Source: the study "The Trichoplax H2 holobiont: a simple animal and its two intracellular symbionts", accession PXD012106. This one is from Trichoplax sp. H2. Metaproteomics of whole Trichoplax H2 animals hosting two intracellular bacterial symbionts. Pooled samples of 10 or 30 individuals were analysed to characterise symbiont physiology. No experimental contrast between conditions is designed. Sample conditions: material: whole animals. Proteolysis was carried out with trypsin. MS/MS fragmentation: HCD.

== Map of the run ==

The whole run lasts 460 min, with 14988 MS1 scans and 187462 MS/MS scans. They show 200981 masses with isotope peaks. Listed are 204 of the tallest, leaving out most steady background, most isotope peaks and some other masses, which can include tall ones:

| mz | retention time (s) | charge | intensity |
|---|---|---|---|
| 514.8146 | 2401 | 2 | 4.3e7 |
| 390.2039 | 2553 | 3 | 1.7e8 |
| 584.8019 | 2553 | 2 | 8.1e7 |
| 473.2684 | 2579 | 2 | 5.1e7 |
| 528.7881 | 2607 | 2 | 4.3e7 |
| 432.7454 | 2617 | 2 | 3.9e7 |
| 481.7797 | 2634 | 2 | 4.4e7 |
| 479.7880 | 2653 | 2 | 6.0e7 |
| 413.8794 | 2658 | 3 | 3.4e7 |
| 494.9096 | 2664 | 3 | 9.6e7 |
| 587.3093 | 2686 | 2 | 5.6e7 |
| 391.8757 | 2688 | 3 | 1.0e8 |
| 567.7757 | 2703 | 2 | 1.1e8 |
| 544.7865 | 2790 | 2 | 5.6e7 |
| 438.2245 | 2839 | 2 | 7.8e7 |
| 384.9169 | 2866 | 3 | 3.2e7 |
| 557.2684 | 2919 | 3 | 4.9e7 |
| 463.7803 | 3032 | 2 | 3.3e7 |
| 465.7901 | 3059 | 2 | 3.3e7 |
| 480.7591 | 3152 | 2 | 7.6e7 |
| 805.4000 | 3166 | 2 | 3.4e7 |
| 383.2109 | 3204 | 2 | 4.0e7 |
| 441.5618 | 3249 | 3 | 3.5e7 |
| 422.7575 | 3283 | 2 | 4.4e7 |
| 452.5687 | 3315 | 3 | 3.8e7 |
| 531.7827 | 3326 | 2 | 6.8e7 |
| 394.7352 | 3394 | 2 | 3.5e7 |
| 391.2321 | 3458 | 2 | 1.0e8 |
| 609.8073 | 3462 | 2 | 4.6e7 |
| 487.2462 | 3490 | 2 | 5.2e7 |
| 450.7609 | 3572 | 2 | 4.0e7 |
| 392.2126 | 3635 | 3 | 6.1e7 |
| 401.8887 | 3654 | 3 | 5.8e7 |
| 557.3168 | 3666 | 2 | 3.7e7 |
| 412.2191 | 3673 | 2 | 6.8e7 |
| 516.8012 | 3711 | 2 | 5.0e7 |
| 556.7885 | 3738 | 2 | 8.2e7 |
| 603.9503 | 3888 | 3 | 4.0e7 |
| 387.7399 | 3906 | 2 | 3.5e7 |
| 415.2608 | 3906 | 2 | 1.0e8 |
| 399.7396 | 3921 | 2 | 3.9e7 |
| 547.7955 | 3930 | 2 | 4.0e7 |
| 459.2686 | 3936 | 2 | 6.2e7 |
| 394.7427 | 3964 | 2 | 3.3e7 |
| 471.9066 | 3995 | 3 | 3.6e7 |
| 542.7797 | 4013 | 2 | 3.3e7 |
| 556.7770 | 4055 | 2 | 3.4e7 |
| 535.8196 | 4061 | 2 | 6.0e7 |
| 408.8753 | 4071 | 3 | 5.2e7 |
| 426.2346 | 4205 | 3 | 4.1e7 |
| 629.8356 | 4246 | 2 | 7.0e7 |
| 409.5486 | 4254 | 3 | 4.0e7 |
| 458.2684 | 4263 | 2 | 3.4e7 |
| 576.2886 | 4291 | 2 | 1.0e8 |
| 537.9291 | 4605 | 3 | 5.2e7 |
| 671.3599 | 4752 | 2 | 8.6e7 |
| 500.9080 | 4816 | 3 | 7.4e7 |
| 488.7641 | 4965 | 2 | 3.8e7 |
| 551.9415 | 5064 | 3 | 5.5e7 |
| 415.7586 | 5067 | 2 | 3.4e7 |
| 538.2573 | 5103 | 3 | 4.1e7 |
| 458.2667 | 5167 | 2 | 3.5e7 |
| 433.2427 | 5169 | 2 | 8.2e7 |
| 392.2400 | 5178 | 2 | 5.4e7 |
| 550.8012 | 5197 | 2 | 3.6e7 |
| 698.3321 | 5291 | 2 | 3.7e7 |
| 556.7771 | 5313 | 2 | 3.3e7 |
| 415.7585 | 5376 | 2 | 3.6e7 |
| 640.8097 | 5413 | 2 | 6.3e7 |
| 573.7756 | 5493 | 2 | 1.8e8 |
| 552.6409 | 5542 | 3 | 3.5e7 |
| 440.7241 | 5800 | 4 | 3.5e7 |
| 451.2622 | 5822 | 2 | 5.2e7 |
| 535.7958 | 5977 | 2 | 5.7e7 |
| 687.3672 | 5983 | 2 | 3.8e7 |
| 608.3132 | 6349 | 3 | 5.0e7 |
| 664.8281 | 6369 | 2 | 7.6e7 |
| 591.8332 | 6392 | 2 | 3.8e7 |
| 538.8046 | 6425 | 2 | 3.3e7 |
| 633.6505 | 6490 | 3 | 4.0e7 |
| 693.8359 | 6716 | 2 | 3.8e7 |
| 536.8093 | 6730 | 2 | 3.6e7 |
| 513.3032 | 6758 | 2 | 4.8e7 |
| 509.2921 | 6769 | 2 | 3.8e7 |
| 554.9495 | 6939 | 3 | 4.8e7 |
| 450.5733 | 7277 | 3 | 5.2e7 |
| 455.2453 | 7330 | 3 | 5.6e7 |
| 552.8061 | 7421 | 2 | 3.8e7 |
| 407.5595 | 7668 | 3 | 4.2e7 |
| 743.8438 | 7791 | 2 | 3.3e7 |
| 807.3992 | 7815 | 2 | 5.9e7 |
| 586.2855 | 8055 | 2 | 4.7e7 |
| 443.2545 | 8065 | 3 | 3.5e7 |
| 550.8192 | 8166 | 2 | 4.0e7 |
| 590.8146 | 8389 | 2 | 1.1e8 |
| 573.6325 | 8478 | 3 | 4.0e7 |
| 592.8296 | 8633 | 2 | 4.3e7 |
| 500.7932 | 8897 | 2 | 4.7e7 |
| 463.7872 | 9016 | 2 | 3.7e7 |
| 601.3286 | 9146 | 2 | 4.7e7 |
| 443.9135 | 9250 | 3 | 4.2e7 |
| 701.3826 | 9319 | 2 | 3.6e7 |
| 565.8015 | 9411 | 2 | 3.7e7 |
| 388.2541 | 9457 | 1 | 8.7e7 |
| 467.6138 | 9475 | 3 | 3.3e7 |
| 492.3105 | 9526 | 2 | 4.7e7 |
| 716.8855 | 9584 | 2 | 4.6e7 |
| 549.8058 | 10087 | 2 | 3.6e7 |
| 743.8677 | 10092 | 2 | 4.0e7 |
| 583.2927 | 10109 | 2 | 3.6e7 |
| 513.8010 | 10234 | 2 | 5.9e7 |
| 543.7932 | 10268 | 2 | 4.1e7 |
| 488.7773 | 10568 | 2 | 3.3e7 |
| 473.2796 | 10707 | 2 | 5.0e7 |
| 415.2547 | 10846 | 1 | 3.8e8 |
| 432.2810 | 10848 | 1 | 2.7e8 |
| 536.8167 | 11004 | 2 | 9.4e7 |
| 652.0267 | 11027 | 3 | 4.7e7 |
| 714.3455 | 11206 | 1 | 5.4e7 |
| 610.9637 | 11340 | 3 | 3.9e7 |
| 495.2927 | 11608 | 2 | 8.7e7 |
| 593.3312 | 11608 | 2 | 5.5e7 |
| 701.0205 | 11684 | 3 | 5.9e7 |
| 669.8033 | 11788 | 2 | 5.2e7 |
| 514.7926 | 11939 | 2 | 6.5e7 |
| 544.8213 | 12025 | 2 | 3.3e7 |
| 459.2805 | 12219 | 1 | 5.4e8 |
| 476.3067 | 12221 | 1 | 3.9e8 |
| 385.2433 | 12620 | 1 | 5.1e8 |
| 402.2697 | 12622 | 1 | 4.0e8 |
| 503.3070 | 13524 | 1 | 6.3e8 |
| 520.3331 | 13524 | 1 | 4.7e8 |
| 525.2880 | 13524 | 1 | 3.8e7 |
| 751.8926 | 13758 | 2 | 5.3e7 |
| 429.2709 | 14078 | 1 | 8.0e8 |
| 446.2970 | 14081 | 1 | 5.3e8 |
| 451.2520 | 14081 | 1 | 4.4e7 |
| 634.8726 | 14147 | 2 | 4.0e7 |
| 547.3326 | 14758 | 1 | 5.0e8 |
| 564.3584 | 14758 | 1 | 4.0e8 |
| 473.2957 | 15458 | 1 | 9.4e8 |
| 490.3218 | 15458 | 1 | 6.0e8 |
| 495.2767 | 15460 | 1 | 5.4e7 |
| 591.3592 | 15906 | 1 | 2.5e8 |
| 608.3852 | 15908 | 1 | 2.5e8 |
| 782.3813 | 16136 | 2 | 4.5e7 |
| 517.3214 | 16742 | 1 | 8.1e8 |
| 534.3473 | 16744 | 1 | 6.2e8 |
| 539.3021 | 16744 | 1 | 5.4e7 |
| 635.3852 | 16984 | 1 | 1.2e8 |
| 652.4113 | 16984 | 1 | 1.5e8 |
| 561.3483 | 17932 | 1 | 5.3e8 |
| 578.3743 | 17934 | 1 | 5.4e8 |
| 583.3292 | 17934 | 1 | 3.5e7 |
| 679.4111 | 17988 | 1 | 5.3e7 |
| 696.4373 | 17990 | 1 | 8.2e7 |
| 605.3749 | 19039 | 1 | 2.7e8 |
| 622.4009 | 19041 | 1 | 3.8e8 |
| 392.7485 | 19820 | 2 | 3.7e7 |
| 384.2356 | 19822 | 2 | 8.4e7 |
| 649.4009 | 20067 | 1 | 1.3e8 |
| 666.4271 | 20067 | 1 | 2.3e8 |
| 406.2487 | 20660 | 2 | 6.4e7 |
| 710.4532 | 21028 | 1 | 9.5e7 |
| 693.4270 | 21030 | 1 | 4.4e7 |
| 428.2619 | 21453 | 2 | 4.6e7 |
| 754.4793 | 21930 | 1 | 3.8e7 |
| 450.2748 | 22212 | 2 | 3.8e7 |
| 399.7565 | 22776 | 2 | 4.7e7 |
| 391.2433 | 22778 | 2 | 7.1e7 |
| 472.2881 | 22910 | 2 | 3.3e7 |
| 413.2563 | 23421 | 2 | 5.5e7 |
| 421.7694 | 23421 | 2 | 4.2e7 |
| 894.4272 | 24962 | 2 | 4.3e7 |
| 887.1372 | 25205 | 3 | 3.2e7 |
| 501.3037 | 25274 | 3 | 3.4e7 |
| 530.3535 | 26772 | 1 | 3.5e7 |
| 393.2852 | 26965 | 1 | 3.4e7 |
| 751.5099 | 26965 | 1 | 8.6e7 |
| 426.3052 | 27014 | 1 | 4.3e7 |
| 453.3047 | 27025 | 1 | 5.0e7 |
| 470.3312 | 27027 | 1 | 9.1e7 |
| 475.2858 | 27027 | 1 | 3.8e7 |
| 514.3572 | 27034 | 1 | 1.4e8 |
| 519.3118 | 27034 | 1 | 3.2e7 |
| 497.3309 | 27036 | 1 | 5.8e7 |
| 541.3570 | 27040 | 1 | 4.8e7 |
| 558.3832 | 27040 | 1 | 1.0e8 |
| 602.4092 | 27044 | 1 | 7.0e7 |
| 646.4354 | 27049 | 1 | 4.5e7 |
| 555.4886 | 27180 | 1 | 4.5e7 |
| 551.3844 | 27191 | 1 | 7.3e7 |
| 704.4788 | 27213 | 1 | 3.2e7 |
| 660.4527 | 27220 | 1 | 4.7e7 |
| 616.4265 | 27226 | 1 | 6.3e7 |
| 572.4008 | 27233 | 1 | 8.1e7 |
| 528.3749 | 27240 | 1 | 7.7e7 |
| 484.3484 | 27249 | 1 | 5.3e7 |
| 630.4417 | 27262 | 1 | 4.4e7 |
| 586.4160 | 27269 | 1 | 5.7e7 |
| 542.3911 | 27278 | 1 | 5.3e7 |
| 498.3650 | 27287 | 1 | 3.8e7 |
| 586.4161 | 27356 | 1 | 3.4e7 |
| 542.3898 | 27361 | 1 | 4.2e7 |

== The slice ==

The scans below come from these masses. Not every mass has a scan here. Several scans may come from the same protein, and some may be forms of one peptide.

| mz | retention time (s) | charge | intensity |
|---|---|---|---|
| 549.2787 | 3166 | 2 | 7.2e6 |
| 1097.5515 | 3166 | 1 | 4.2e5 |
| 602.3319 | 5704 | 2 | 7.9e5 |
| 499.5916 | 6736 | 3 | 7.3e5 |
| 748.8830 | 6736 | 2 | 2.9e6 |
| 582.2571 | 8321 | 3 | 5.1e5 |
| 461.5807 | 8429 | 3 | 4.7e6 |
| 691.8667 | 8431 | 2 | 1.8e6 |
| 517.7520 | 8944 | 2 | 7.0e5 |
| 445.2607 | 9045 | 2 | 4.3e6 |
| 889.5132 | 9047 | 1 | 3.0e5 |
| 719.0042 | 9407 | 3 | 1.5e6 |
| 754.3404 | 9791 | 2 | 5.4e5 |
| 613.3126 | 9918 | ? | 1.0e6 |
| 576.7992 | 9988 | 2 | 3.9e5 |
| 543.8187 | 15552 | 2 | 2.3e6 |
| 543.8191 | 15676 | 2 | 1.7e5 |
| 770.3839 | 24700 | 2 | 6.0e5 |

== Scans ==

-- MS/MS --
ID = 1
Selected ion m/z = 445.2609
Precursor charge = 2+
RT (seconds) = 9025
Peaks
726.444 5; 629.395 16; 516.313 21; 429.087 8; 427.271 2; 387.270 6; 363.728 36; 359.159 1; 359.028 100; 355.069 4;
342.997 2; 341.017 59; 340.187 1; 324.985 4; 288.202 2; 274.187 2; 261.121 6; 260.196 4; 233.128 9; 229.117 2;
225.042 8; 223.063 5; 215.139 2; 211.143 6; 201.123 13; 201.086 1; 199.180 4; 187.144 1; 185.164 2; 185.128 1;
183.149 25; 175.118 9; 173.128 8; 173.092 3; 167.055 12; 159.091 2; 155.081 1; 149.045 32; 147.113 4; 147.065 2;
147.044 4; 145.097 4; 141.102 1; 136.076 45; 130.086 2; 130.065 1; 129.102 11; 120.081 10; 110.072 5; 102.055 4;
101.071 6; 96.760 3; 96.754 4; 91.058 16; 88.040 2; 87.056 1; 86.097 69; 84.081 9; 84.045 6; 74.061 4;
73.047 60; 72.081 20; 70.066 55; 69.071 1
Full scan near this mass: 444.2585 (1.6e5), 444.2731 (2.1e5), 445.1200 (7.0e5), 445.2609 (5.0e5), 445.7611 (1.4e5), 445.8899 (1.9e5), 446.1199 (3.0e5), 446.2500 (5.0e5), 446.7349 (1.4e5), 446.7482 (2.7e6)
Peptide: YPIELVR (99%)
Protein: NAD-dependent epimerase/dehydratase domain-containing protein (TRIADDRAFT_50972, B3S9S3, Trichoplax adhaerens)
Fragment annotation: 70.066 imm(P), 72.081 imm(V), 84.045 imm(E-H2O), 86.097 imm(L/I), 102.055 imm(E), 136.076 imm(Y), 175.118 y1, 233.128 a2, 261.121 b2, 274.187 y2, 340.187 internal PIE, 363.728 y6++, 387.270 y3, 516.313 y4, 629.395 y5, 726.444 y6

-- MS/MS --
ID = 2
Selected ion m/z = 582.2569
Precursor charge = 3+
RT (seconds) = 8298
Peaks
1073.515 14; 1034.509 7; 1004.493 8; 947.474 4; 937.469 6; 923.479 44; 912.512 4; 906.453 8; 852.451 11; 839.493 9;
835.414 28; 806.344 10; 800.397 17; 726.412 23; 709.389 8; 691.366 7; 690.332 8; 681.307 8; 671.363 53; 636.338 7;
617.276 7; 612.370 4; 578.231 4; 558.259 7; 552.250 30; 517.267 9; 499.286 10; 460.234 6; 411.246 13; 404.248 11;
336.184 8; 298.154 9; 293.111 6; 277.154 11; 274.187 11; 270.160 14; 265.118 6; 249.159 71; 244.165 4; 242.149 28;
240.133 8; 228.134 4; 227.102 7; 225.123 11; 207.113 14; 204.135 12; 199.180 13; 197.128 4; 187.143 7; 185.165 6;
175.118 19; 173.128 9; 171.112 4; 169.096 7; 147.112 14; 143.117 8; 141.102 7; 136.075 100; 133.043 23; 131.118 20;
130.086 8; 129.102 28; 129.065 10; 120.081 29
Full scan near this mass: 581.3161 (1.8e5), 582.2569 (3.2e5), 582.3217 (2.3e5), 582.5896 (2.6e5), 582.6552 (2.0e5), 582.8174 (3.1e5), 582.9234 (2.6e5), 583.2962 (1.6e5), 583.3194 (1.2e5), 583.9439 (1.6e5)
Peptide: unidentified
Seems to contain ions of: KQEILNLAGSTSNEIK [z=3] - 147.112 y1, 499.286 b4, 612.370 b5, 691.366 y6, 726.412 b6, 835.414 y8, 839.493 b7, 906.453 y9

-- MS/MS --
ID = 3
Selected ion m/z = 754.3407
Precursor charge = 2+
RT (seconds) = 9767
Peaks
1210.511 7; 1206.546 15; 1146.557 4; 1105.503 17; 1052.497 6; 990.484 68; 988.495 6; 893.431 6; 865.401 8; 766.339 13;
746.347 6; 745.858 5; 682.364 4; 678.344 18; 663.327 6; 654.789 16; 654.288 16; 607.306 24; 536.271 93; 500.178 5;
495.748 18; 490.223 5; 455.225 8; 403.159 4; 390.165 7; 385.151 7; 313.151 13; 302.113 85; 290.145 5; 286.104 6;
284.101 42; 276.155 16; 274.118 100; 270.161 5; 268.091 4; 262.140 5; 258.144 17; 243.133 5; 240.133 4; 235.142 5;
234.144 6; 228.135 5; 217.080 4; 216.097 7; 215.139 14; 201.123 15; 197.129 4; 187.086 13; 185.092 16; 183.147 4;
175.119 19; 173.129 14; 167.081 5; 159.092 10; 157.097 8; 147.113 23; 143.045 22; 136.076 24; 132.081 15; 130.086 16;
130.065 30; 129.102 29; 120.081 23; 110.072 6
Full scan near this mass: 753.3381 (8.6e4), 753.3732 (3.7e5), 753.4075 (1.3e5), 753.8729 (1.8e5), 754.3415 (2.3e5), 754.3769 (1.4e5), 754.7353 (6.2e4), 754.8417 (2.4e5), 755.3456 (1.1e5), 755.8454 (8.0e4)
Peptide: DWTDPSQAAPYEK (99%)
Protein: NAD-dependent epimerase/dehydratase domain-containing protein (TRIADDRAFT_50972, B3S9S3, Trichoplax adhaerens)
Fragment annotation: 129.102 y1-H2O, 130.086 y1-NH3, 136.076 imm(Y), 147.113 y1, 157.097 internal PS-CO, 159.092 imm(W), 167.081 internal PS-H2O, 185.092 internal PS, 216.097 internal SQ, 217.080 internal TD, 240.133 internal AAP, 258.144 y2-H2O, 274.118 a2, 276.155 y2, 284.101 b2-H2O, 302.113 b2, 313.151 internal PSQ, 385.151 b3-H2O, 390.165 internal PYE, 403.159 b3, 455.225 internal PSQAA, 495.748 y9++, 500.178 b4-H2O, 536.271 y4, 607.306 y5, 678.344 y6, 893.431 y8, 990.484 y9, 1105.503 y10, 1206.546 y11

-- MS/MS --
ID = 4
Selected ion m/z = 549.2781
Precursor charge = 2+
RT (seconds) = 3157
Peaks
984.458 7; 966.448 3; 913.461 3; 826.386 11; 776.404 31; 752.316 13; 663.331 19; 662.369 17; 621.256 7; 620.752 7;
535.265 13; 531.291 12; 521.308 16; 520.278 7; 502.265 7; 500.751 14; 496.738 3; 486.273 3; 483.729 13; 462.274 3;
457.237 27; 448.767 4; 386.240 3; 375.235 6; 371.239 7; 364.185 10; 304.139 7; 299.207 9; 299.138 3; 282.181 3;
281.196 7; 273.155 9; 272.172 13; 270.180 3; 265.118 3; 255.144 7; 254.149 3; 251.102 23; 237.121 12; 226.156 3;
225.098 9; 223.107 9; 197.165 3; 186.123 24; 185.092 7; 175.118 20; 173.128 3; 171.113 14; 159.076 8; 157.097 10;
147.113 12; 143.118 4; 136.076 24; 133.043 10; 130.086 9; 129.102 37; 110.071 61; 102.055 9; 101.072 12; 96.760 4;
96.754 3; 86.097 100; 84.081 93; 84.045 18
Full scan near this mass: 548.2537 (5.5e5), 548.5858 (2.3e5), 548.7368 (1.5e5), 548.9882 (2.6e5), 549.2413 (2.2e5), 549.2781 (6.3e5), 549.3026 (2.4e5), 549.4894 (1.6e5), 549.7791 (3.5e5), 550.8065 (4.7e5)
Peptide: IGTYDTTQAK (99%)
Protein: NAD-dependent epimerase/dehydratase domain-containing protein (TRIADDRAFT_50972, B3S9S3, Trichoplax adhaerens)
Fragment annotation: 84.045 imm(Q-NH3), 84.081 imm(K-NH3), 86.097 imm(L/I), 101.072 imm(Q), 129.102 y1-H2O, 130.086 y1-NH3, 136.076 imm(Y), 143.118 a2, 147.113 y1, 171.113 b2, 254.149 b3-H2O, 483.729 y9-H2O++, 663.331 y6, 826.386 y7, 966.448 y9-H2O, 984.458 y9

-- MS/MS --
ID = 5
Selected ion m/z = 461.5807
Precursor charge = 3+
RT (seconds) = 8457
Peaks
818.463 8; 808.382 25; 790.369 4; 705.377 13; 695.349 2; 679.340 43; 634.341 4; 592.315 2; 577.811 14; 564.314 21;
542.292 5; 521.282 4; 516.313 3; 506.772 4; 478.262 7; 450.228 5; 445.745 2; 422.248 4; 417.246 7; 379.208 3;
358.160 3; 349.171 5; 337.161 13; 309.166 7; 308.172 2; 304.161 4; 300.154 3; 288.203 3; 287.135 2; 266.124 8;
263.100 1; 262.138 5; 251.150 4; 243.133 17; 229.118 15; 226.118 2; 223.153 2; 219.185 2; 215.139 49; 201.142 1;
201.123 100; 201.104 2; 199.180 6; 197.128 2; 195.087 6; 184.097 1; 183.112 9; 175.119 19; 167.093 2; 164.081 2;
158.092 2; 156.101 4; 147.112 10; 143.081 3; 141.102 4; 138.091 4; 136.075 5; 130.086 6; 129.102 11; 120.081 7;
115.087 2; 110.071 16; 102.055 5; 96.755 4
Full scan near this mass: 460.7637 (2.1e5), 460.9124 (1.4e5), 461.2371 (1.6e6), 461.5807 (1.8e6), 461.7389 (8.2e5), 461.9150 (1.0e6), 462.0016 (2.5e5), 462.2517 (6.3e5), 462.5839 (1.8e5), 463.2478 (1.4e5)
Peptide: DLAAGHIAALTSDK (99%)
Protein: NAD-dependent epimerase/dehydratase domain-containing protein (TRIADDRAFT_50972, B3S9S3, Trichoplax adhaerens)
Fragment annotation: 110.071 imm(H), 115.087 internal AA-CO, 129.102 y1-H2O, 130.086 y1-NH3, 143.081 internal AA, 147.112 y1, 167.093 internal GH-CO, 195.087 internal GH, 197.128 internal LT-H2O, 201.123 a2, 215.139 internal LT, 223.153 internal HI-CO, 229.118 b2, 251.150 internal HI, 262.138 y2, 266.124 internal AGH, 300.154 b3, 308.172 internal GHI, 337.161 internal AAGH, 349.171 y3, 379.208 internal AGHI, 478.262 y9++, 506.772 y10++, 542.292 y11++, 577.811 y12++, 634.341 y6, 705.377 y7, 818.463 y8
Further peaks fit a co-eluting peptide: IEDFLER [z=2] - 175.119 y1, 243.133 b2, 304.161 y2, 358.160 b3, 417.246 y3, 564.314 y4, 679.340 y5, 808.382 y6

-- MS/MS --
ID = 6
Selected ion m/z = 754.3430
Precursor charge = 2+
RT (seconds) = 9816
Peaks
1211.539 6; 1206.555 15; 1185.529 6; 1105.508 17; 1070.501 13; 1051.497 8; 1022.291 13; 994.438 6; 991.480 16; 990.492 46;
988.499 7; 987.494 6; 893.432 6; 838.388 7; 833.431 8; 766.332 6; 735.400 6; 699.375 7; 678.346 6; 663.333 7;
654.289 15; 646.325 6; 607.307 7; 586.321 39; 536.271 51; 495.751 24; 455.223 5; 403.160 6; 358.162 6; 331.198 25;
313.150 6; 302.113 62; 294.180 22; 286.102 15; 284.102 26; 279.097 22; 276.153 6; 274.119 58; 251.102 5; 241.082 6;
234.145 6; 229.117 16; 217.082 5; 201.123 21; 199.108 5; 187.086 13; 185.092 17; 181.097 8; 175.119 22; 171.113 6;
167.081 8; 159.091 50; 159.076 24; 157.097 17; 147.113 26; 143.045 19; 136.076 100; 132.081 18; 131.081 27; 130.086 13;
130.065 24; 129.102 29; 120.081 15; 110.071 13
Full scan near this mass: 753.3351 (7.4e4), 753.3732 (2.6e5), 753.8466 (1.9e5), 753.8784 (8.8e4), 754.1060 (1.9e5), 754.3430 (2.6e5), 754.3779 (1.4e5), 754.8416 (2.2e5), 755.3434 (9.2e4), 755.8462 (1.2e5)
Same precursor as scan 3. Recurring here: that scan's y4, y5, y6, y8, y9, y9++, y10 and y11.
Peptide: DWTDPSQAAPYEK (90%)
Protein: NAD-dependent epimerase/dehydratase domain-containing protein (TRIADDRAFT_50972, B3S9S3, Trichoplax adhaerens)
Fragment annotation: 129.102 y1-H2O, 130.086 y1-NH3, 136.076 imm(Y), 147.113 y1, 157.097 internal PS-CO, 159.091 imm(W), 167.081 internal PS-H2O, 185.092 internal PS, 217.082 internal TD, 274.119 a2, 276.153 y2, 284.102 b2-H2O, 302.113 b2, 313.150 internal PSQ, 403.160 b3, 455.223 internal PSQAA, 495.751 y9++, 536.271 y4, 607.307 y5, 678.346 y6, 893.432 y8, 990.492 y9, 1105.508 y10, 1206.555 y11

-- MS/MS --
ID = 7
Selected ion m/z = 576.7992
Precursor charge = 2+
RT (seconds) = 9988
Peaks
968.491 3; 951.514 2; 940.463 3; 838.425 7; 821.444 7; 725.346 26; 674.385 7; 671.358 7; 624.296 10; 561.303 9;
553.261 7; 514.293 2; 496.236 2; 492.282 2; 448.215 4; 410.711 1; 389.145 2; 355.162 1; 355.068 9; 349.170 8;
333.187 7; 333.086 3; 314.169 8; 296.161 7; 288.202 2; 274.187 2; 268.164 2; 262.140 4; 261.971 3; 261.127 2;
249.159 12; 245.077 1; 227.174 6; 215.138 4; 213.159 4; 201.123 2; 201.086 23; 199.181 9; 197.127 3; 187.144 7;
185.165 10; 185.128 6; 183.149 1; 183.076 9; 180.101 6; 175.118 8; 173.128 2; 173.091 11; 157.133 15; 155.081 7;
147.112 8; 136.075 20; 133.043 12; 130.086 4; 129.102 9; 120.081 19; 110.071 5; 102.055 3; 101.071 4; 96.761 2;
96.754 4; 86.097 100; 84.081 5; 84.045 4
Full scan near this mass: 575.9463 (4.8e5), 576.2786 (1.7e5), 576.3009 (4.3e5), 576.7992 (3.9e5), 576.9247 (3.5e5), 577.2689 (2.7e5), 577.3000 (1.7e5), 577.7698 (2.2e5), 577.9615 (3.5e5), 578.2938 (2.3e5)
Peptide: EALLTAGFSDK with an M+1 precursor (90%)
Protein: acetyl-CoA C-acyltransferase (TRIADDRAFT_50073, B3RSZ4, Trichoplax adhaerens)
Fragment annotation: 84.045 imm(E-H2O), 84.081 imm(K-NH3), 86.097 imm(L/I), 102.055 a1, 120.081 imm(F), 129.102 y1-H2O, 130.086 y1-NH3, 147.112 y1, 157.133 internal AL-CO, 173.091 a2, 183.076 b2-H2O, 185.128 internal AL, 187.144 internal LT-CO, 197.127 internal LT-H2O, 199.181 internal LL-CO, 201.086 b2, 215.138 internal LT, 227.174 internal LL, 262.140 y2, 296.161 b3-H2O, 314.169 b3, 349.170 y3, 410.711 y8-H2O++, 496.236 y4, 553.261 y5, 624.296 y6, 725.346 y7, 838.425 y8, 951.514 y9
Further peaks fit a co-eluting peptide: GDC[Carbamidomethyl]FILDTGR [z=2] - 175.118 y1, 333.086 b3, 333.187 y3, 448.215 y4, 674.385 y6, 821.444 y7

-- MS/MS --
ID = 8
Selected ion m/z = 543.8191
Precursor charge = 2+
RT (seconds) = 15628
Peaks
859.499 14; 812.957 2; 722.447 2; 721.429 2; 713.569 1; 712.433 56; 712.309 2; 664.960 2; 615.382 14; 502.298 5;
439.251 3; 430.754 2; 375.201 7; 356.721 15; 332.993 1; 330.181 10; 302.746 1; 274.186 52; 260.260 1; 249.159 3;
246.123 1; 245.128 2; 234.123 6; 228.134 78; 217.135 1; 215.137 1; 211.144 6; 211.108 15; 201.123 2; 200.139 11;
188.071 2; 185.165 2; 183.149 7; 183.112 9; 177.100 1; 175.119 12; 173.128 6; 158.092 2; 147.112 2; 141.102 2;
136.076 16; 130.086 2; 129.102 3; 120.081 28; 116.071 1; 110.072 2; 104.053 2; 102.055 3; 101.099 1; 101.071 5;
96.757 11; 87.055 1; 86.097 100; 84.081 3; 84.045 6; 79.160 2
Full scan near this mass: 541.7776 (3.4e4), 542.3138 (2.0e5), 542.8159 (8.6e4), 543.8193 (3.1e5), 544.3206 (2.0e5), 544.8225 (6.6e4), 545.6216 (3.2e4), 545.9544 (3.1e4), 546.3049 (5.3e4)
Peptide: LNFPIIDVR (99%)
Protein: NAD-dependent epimerase/dehydratase domain-containing protein (TRIADDRAFT_50972, B3S9S3, Trichoplax adhaerens)
Fragment annotation: 86.097 imm(L/I), 87.055 imm(N), 120.081 imm(F), 158.092 y1-NH3, 175.119 y1, 183.149 internal PI-CO, 200.139 a2, 211.108 b2-NH3, 211.144 internal PI, 217.135 internal FP-CO, 228.134 b2, 245.128 internal FP, 274.186 y2, 356.721 y6++, 375.201 b3, 439.251 internal PIID, 502.298 y4, 615.382 y5, 712.433 y6, 859.499 y7

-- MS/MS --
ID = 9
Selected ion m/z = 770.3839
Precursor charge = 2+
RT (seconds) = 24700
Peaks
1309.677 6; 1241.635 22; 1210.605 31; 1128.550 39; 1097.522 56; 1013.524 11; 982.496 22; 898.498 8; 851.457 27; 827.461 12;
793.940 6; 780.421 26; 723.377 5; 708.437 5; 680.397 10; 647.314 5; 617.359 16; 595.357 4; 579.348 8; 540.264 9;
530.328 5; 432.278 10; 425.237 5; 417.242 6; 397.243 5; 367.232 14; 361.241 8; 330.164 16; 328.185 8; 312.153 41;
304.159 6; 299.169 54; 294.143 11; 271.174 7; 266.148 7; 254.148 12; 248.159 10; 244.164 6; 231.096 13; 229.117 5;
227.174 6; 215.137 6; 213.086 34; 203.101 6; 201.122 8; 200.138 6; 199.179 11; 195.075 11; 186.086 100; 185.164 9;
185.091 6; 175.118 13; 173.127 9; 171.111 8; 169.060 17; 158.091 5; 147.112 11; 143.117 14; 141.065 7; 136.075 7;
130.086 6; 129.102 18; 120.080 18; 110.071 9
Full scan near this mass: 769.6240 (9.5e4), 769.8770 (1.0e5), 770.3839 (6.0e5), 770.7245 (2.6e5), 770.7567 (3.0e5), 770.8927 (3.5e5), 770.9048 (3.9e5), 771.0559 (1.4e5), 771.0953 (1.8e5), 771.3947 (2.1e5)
Peptide: ETVIDMAYSLIER (90%)
Protein: NAD-dependent epimerase/dehydratase domain-containing protein (TRIADDRAFT_50972, B3S9S3, Trichoplax adhaerens)
Fragment annotation: 136.075 imm(Y), 158.091 y1-NH3, 175.118 y1, 203.101 a2, 213.086 b2-H2O, 231.096 b2, 304.159 y2, 312.153 b3-H2O, 328.185 internal VID, 330.164 b3, 417.242 y3, 425.237 b4-H2O, 530.328 y4, 540.264 b5-H2O, 617.359 y5, 780.421 y6, 851.457 y7, 982.496 y8, 1097.522 y9, 1210.605 y10, 1309.677 y11

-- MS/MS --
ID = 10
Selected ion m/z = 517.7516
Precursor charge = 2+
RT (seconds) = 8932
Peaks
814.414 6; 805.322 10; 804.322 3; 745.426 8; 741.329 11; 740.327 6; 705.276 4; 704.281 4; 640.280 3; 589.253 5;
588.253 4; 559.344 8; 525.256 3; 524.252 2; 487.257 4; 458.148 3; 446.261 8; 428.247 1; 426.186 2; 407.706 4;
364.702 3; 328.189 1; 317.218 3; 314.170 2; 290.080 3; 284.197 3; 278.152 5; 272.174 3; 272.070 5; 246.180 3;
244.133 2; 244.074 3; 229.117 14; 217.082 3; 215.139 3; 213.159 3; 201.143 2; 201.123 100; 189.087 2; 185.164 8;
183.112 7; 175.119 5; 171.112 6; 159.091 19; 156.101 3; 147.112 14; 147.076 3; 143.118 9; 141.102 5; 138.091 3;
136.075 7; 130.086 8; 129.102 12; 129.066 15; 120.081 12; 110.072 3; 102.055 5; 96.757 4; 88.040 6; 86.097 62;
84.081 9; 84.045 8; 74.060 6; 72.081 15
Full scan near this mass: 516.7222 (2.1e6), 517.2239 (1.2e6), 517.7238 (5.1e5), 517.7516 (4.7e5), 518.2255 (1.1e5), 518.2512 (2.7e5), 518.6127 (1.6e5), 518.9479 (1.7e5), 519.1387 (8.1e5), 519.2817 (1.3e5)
Peptide: EC[Carbamidomethyl]WIEAVK (99%)
Protein: NAD-dependent epimerase/dehydratase domain-containing protein (TRIADDRAFT_50972, B3S9S3, Trichoplax adhaerens)
Fragment annotation: 72.081 imm(V), 84.045 imm(E-H2O), 84.081 imm(K-NH3), 86.097 imm(L/I), 102.055 a1, 129.102 y1-H2O, 130.086 y1-NH3, 147.112 y1, 159.091 imm(W), 246.180 y2, 272.070 b2-H2O, 290.080 b2, 314.170 internal IEA, 317.218 y3, 364.702 y6-NH3++, 428.247 y4-H2O, 446.261 y4, 458.148 b3-H2O, 559.344 y5, 745.426 y6

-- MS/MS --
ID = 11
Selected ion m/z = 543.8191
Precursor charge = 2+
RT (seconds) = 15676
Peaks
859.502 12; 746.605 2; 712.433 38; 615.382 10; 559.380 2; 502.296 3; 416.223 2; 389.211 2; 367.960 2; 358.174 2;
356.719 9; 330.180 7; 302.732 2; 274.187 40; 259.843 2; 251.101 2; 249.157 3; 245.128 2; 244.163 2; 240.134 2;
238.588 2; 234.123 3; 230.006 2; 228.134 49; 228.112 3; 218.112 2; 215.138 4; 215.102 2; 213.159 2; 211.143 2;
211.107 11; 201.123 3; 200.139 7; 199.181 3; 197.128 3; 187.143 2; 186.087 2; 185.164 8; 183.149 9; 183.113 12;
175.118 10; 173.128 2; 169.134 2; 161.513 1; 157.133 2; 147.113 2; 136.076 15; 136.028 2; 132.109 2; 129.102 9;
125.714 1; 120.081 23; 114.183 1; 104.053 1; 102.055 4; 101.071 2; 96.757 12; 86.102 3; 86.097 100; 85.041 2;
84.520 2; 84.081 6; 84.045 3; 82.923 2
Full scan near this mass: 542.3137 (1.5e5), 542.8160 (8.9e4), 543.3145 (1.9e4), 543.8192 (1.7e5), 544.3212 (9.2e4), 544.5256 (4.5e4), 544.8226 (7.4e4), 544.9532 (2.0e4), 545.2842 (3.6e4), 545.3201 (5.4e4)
The same precursor as scan 8. Recurring here: scan 8's b2, y1, y2, y4, y5, y6, y6++ and y7.
Peptide: LNFPIIDVR (99%)
Protein: NAD-dependent epimerase/dehydratase domain-containing protein (TRIADDRAFT_50972, B3S9S3, Trichoplax adhaerens)
Fragment annotation: 86.097 imm(L/I), 120.081 imm(F), 175.118 y1, 183.149 internal PI-CO, 200.139 a2, 211.107 b2-NH3, 211.143 internal PI, 215.102 internal DV, 228.134 b2, 245.128 internal FP, 274.187 y2, 356.719 y6++, 358.174 b3-NH3, 389.211 y3, 502.296 y4, 615.382 y5, 712.433 y6, 859.502 y7

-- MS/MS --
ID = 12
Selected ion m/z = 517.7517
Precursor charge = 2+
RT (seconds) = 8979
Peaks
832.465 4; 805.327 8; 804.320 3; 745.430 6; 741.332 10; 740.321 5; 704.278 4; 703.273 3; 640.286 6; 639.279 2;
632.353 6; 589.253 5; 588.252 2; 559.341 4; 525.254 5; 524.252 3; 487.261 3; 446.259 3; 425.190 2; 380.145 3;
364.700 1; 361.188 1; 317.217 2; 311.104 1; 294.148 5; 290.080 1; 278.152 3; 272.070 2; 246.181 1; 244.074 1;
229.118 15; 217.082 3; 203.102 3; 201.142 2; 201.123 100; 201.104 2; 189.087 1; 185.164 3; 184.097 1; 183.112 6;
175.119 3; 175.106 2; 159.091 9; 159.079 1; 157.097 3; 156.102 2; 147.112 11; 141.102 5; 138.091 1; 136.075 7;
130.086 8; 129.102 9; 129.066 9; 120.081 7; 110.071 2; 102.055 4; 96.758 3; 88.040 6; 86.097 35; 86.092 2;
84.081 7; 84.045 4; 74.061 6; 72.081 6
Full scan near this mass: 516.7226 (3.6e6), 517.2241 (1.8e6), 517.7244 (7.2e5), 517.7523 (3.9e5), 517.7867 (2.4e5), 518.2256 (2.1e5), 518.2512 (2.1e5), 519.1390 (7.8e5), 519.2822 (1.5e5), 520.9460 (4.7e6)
Same precursor as scan 10. The peaks in common include scan 10's b2, y1, y2, y3, y4, y5 and y6.
Peptide: EC[Carbamidomethyl]WIEAVK (99%)
Protein: NAD-dependent epimerase/dehydratase domain-containing protein (TRIADDRAFT_50972, B3S9S3, Trichoplax adhaerens)
Fragment annotation: 72.081 imm(V), 84.045 imm(E-H2O), 84.081 imm(K-NH3), 86.097 imm(L/I), 102.055 a1, 129.102 y1-H2O, 130.086 y1-NH3, 147.112 y1, 159.091 imm(W), 246.181 y2, 272.070 b2-H2O, 290.080 b2, 317.217 y3, 364.700 y6-NH3++, 446.259 y4, 559.341 y5, 745.430 y6
Further peaks fit a co-eluting peptide: DLTDYM[Oxidation]MK [z=2] - 229.118 b2, 278.152 y2, 425.190 y3, 588.252 y4, 703.273 y5, 804.320 y6

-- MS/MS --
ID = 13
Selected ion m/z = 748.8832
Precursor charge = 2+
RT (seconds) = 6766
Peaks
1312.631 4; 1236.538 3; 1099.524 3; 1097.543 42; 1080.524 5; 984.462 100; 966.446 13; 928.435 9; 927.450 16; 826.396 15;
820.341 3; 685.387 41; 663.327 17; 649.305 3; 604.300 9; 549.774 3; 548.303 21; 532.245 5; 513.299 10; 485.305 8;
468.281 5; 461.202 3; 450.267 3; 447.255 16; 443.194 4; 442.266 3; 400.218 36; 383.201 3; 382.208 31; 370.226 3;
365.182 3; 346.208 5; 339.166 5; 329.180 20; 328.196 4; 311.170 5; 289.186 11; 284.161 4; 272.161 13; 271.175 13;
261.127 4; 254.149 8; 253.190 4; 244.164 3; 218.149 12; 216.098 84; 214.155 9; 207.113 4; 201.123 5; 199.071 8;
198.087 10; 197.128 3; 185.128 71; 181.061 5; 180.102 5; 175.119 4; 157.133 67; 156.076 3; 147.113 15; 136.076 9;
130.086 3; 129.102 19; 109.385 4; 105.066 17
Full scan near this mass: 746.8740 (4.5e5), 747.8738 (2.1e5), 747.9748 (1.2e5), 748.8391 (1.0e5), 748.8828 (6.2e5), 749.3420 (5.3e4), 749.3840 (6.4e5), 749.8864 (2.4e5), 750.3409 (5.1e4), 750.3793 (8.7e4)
Against scan 4, the neutral mass is about 399.21 Da heavier. Recurring here: scan 4's y1, y6, y7 and y9.
Peptide: ALSQIGTYDTTQAK (99%)
Protein: NAD-dependent epimerase/dehydratase domain-containing protein (TRIADDRAFT_50972, B3S9S3, Trichoplax adhaerens)
Fragment annotation: 129.102 y1-H2O, 130.086 y1-NH3, 136.076 imm(Y), 147.113 y1, 157.133 a2, 185.128 b2, 198.087 internal SQ-H2O, 201.123 y2-NH3, 216.098 internal SQ, 218.149 y2, 244.164 a3, 254.149 b3-H2O, 272.161 b3, 328.196 y3-H2O, 329.180 y3-NH3, 346.208 y3, 382.208 b4-H2O, 400.218 b4, 442.266 internal LSQI, 447.255 y4, 485.305 a5, 513.299 b5, 548.303 y5, 604.300 y11-H2O++, 663.327 y6, 826.396 y7, 966.446 y9-H2O, 984.462 y9, 1080.524 y10-NH3, 1097.543 y10, 1312.631 y12

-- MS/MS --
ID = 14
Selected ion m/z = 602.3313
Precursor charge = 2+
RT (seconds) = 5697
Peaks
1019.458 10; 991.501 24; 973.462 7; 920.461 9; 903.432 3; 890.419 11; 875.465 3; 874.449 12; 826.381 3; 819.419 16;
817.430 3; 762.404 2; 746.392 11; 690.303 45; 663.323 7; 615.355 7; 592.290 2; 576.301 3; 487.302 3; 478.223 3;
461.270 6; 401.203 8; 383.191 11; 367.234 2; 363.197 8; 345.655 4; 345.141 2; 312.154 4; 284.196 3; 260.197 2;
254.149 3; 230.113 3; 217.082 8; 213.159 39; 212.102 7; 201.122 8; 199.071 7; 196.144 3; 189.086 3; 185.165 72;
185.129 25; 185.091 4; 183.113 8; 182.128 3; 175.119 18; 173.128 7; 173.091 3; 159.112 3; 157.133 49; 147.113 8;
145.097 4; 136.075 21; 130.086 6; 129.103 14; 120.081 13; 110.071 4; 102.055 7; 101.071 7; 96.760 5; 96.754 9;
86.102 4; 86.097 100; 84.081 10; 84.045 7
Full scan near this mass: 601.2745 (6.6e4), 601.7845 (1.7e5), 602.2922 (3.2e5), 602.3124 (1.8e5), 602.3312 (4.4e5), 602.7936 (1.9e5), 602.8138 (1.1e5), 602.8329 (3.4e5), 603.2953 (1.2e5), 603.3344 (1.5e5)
Peptide: LVATGSVDNSIK (99%)
Protein: Cleavage stimulation factor 50 kDa subunit (TRIADDRAFT_26681, B3RZT4, Trichoplax adhaerens)
Fragment annotation: 84.081 imm(K-NH3), 86.097 imm(L/I), 129.103 y1-H2O, 130.086 y1-NH3, 145.097 internal AT-CO, 147.113 y1, 173.091 internal AT, 173.128 internal SI-CO, 183.113 internal SI-H2O, 185.165 a2, 201.122 internal SI, 212.102 internal ATG-H2O, 213.159 b2, 230.113 internal ATG, 260.197 y2, 284.196 b3, 367.234 b4-H2O, 401.203 y8-H2O++, 461.270 y4, 576.301 y5, 762.404 y7, 819.419 y8, 903.432 y9-NH3, 920.461 y9, 991.501 y10
Further peaks fit a co-eluting peptide: AIESLPDDSTR [z=2] - 175.119 y1, 185.129 b2, 363.197 y3, 478.223 y4, 690.303 y6, 890.419 y8, 1019.458 y9

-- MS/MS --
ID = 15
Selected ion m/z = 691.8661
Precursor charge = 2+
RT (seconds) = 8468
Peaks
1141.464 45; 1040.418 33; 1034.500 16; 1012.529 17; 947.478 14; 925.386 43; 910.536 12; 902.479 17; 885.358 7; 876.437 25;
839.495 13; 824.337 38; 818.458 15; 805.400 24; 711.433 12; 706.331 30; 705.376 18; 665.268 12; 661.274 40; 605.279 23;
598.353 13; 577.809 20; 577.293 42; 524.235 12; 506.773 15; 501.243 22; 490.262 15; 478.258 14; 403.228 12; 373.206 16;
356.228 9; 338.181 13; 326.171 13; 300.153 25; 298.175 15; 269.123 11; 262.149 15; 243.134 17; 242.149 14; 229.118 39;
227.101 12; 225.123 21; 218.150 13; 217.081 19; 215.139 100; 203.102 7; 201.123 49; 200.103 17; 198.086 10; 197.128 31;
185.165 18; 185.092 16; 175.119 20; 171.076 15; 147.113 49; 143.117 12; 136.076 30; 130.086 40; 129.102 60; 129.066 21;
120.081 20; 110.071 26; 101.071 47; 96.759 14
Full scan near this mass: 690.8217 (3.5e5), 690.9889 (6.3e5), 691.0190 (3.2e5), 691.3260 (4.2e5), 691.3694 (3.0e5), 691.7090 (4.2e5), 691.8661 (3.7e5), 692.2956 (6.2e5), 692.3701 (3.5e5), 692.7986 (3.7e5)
Same neutral mass as scan 5, in a different charge state and at about the same time. The peaks in common include scan 5's b2, b3, y1, y7, y8, y9++, y10++ and y12++.
Peptide: DLAAGHIAALTSDK (99%)
Protein: NAD-dependent epimerase/dehydratase domain-containing protein (TRIADDRAFT_50972, B3S9S3, Trichoplax adhaerens)
Fragment annotation: 110.071 imm(H), 129.102 y1-H2O, 130.086 y1-NH3, 147.113 y1, 200.103 internal AAG, 201.123 a2, 229.118 b2, 300.153 b3, 373.206 internal ALTS, 478.258 y9++, 506.773 y10++, 577.809 y12++, 705.376 y7, 818.458 y8, 1012.529 y10
Further peaks fit a co-eluting peptide: KNLLELQAQSAAVESSGQAK [z=3] - 218.150 y2, 356.228 b3, 403.228 y4, 490.262 y5, 577.293 y6, 598.353 b5, 706.331 y7, 711.433 b6, 805.400 y8, 839.495 b7, 876.437 y9, 910.536 b8, 947.478 y10, 1034.500 y11

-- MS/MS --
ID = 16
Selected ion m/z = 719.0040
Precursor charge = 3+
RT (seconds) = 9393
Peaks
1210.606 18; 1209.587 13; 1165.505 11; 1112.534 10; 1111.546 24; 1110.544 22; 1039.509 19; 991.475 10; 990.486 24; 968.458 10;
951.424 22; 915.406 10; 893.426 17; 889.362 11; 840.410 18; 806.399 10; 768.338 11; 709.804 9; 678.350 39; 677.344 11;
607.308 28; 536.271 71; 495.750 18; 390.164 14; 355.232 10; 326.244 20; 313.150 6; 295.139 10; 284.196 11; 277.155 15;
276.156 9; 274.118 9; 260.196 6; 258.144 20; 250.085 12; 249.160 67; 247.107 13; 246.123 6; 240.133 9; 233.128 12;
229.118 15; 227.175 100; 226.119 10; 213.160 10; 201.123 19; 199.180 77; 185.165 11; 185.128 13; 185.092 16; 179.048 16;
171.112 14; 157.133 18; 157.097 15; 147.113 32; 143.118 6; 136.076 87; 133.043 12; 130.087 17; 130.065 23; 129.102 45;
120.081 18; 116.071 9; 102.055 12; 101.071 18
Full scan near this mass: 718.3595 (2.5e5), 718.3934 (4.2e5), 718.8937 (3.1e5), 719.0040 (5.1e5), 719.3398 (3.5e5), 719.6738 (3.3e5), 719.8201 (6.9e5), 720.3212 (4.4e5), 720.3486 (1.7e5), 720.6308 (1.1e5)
Compared with scan 6, this peptide measures about 647.32 Da heavier. Shared peaks include scan 6's y1, y2, y4, y5, y6, y8, y9 and y9++.
Peptide: LYNEKDWTDPSQAAPYEK (99%)
Protein: NAD-dependent epimerase/dehydratase domain-containing protein (TRIADDRAFT_50972, B3S9S3, Trichoplax adhaerens)
Fragment annotation: 101.071 imm(Q), 102.055 imm(E), 129.102 y1-H2O, 130.087 y1-NH3, 136.076 imm(Y), 147.113 y1, 240.133 internal AAP, 249.160 a2, 258.144 y2-H2O, 276.156 y2, 277.155 b2, 295.139 internal PSQ-H2O, 313.150 internal PSQ, 390.164 internal PYE, 495.750 y9++, 536.271 y4, 607.308 y5, 678.350 y6, 806.399 y7, 893.426 y8, 990.486 y9, 1165.505 b9

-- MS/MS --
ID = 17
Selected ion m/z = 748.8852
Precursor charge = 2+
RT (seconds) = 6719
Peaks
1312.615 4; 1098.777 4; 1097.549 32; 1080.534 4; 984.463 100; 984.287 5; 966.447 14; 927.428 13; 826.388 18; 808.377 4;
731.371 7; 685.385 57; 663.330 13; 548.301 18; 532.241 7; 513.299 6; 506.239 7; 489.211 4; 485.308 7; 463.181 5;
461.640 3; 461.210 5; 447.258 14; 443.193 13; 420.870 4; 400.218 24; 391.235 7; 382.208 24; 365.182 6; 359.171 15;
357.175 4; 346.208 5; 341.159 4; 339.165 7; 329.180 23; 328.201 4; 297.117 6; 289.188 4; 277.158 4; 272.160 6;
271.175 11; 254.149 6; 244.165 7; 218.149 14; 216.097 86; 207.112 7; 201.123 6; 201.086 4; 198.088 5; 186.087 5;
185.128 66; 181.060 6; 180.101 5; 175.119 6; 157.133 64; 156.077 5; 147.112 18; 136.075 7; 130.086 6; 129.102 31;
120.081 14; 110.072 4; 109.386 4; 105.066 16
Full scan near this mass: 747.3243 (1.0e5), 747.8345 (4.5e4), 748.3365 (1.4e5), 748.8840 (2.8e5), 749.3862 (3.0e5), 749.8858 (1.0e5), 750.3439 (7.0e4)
Same precursor as scan 13. Recurring here: scan 13's y3, y4, y5, y6, y7, y9, y10 and y12.
Peptide: ALSQIGTYDTTQAK (99%)
Protein: NAD-dependent epimerase/dehydratase domain-containing protein (TRIADDRAFT_50972, B3S9S3, Trichoplax adhaerens)
Fragment annotation: 129.102 y1-H2O, 130.086 y1-NH3, 136.075 imm(Y), 147.112 y1, 157.133 a2, 185.128 b2, 198.088 internal SQ-H2O, 201.123 y2-NH3, 216.097 internal SQ, 218.149 y2, 244.165 a3, 254.149 b3-H2O, 272.160 b3, 329.180 y3-NH3, 346.208 y3, 382.208 b4-H2O, 400.218 b4, 447.258 y4, 485.308 a5, 513.299 b5, 548.301 y5, 663.330 y6, 808.377 y7-H2O, 826.388 y7, 927.428 y8, 966.447 y9-H2O, 984.463 y9, 1080.534 y10-NH3, 1097.549 y10, 1312.615 y12

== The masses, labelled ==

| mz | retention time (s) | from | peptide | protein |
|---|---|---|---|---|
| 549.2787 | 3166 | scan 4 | IGTYDTTQAK | NAD-dependent epimerase/dehydratase domain-containing protein (B3S9S3) |
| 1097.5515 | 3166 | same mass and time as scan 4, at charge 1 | IGTYDTTQAK | NAD-dependent epimerase/dehydratase domain-containing protein (B3S9S3) |
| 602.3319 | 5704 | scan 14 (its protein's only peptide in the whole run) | LVATGSVDNSIK | Cleavage stimulation factor 50 kDa subunit (B3RZT4) (rests on one peptide) |
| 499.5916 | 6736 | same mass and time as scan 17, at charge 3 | ALSQIGTYDTTQAK | NAD-dependent epimerase/dehydratase domain-containing protein (B3S9S3) |
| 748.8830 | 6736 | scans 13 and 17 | ALSQIGTYDTTQAK | NAD-dependent epimerase/dehydratase domain-containing protein (B3S9S3) |
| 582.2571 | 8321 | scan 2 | no label | - |
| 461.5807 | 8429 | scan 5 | DLAAGHIAALTSDK | NAD-dependent epimerase/dehydratase domain-containing protein (B3S9S3) |
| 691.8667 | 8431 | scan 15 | DLAAGHIAALTSDK | NAD-dependent epimerase/dehydratase domain-containing protein (B3S9S3) |
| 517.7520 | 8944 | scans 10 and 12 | EC[Carbamidomethyl]WIEAVK | NAD-dependent epimerase/dehydratase domain-containing protein (B3S9S3) |
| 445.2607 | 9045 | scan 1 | YPIELVR | NAD-dependent epimerase/dehydratase domain-containing protein (B3S9S3) |
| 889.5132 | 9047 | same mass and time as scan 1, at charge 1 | YPIELVR | NAD-dependent epimerase/dehydratase domain-containing protein (B3S9S3) |
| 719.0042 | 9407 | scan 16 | LYNEKDWTDPSQAAPYEK | NAD-dependent epimerase/dehydratase domain-containing protein (B3S9S3) |
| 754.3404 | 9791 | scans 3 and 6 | DWTDPSQAAPYEK | NAD-dependent epimerase/dehydratase domain-containing protein (B3S9S3) |
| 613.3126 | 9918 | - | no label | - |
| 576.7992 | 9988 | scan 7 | EALLTAGFSDK with an M+1 precursor | acetyl-CoA C-acyltransferase (B3RSZ4) |
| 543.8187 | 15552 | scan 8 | LNFPIIDVR | NAD-dependent epimerase/dehydratase domain-containing protein (B3S9S3) |
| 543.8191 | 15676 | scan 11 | LNFPIIDVR | NAD-dependent epimerase/dehydratase domain-containing protein (B3S9S3) |
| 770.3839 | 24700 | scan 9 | ETVIDMAYSLIER | NAD-dependent epimerase/dehydratase domain-containing protein (B3S9S3) |

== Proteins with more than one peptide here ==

- Scans 1, 3, 4, 5, 6, 8, 9, 10, 11, 12, 13, 15, 16 and 17: 9 peptides of NAD-dependent epimerase/dehydratase domain-containing protein (TRIADDRAFT_50972, B3S9S3, Trichoplax adhaerens). These scans cover residues 59-65, 72-79, 146-163, 225-247, 306-319 and 331-343 of its 358 residues.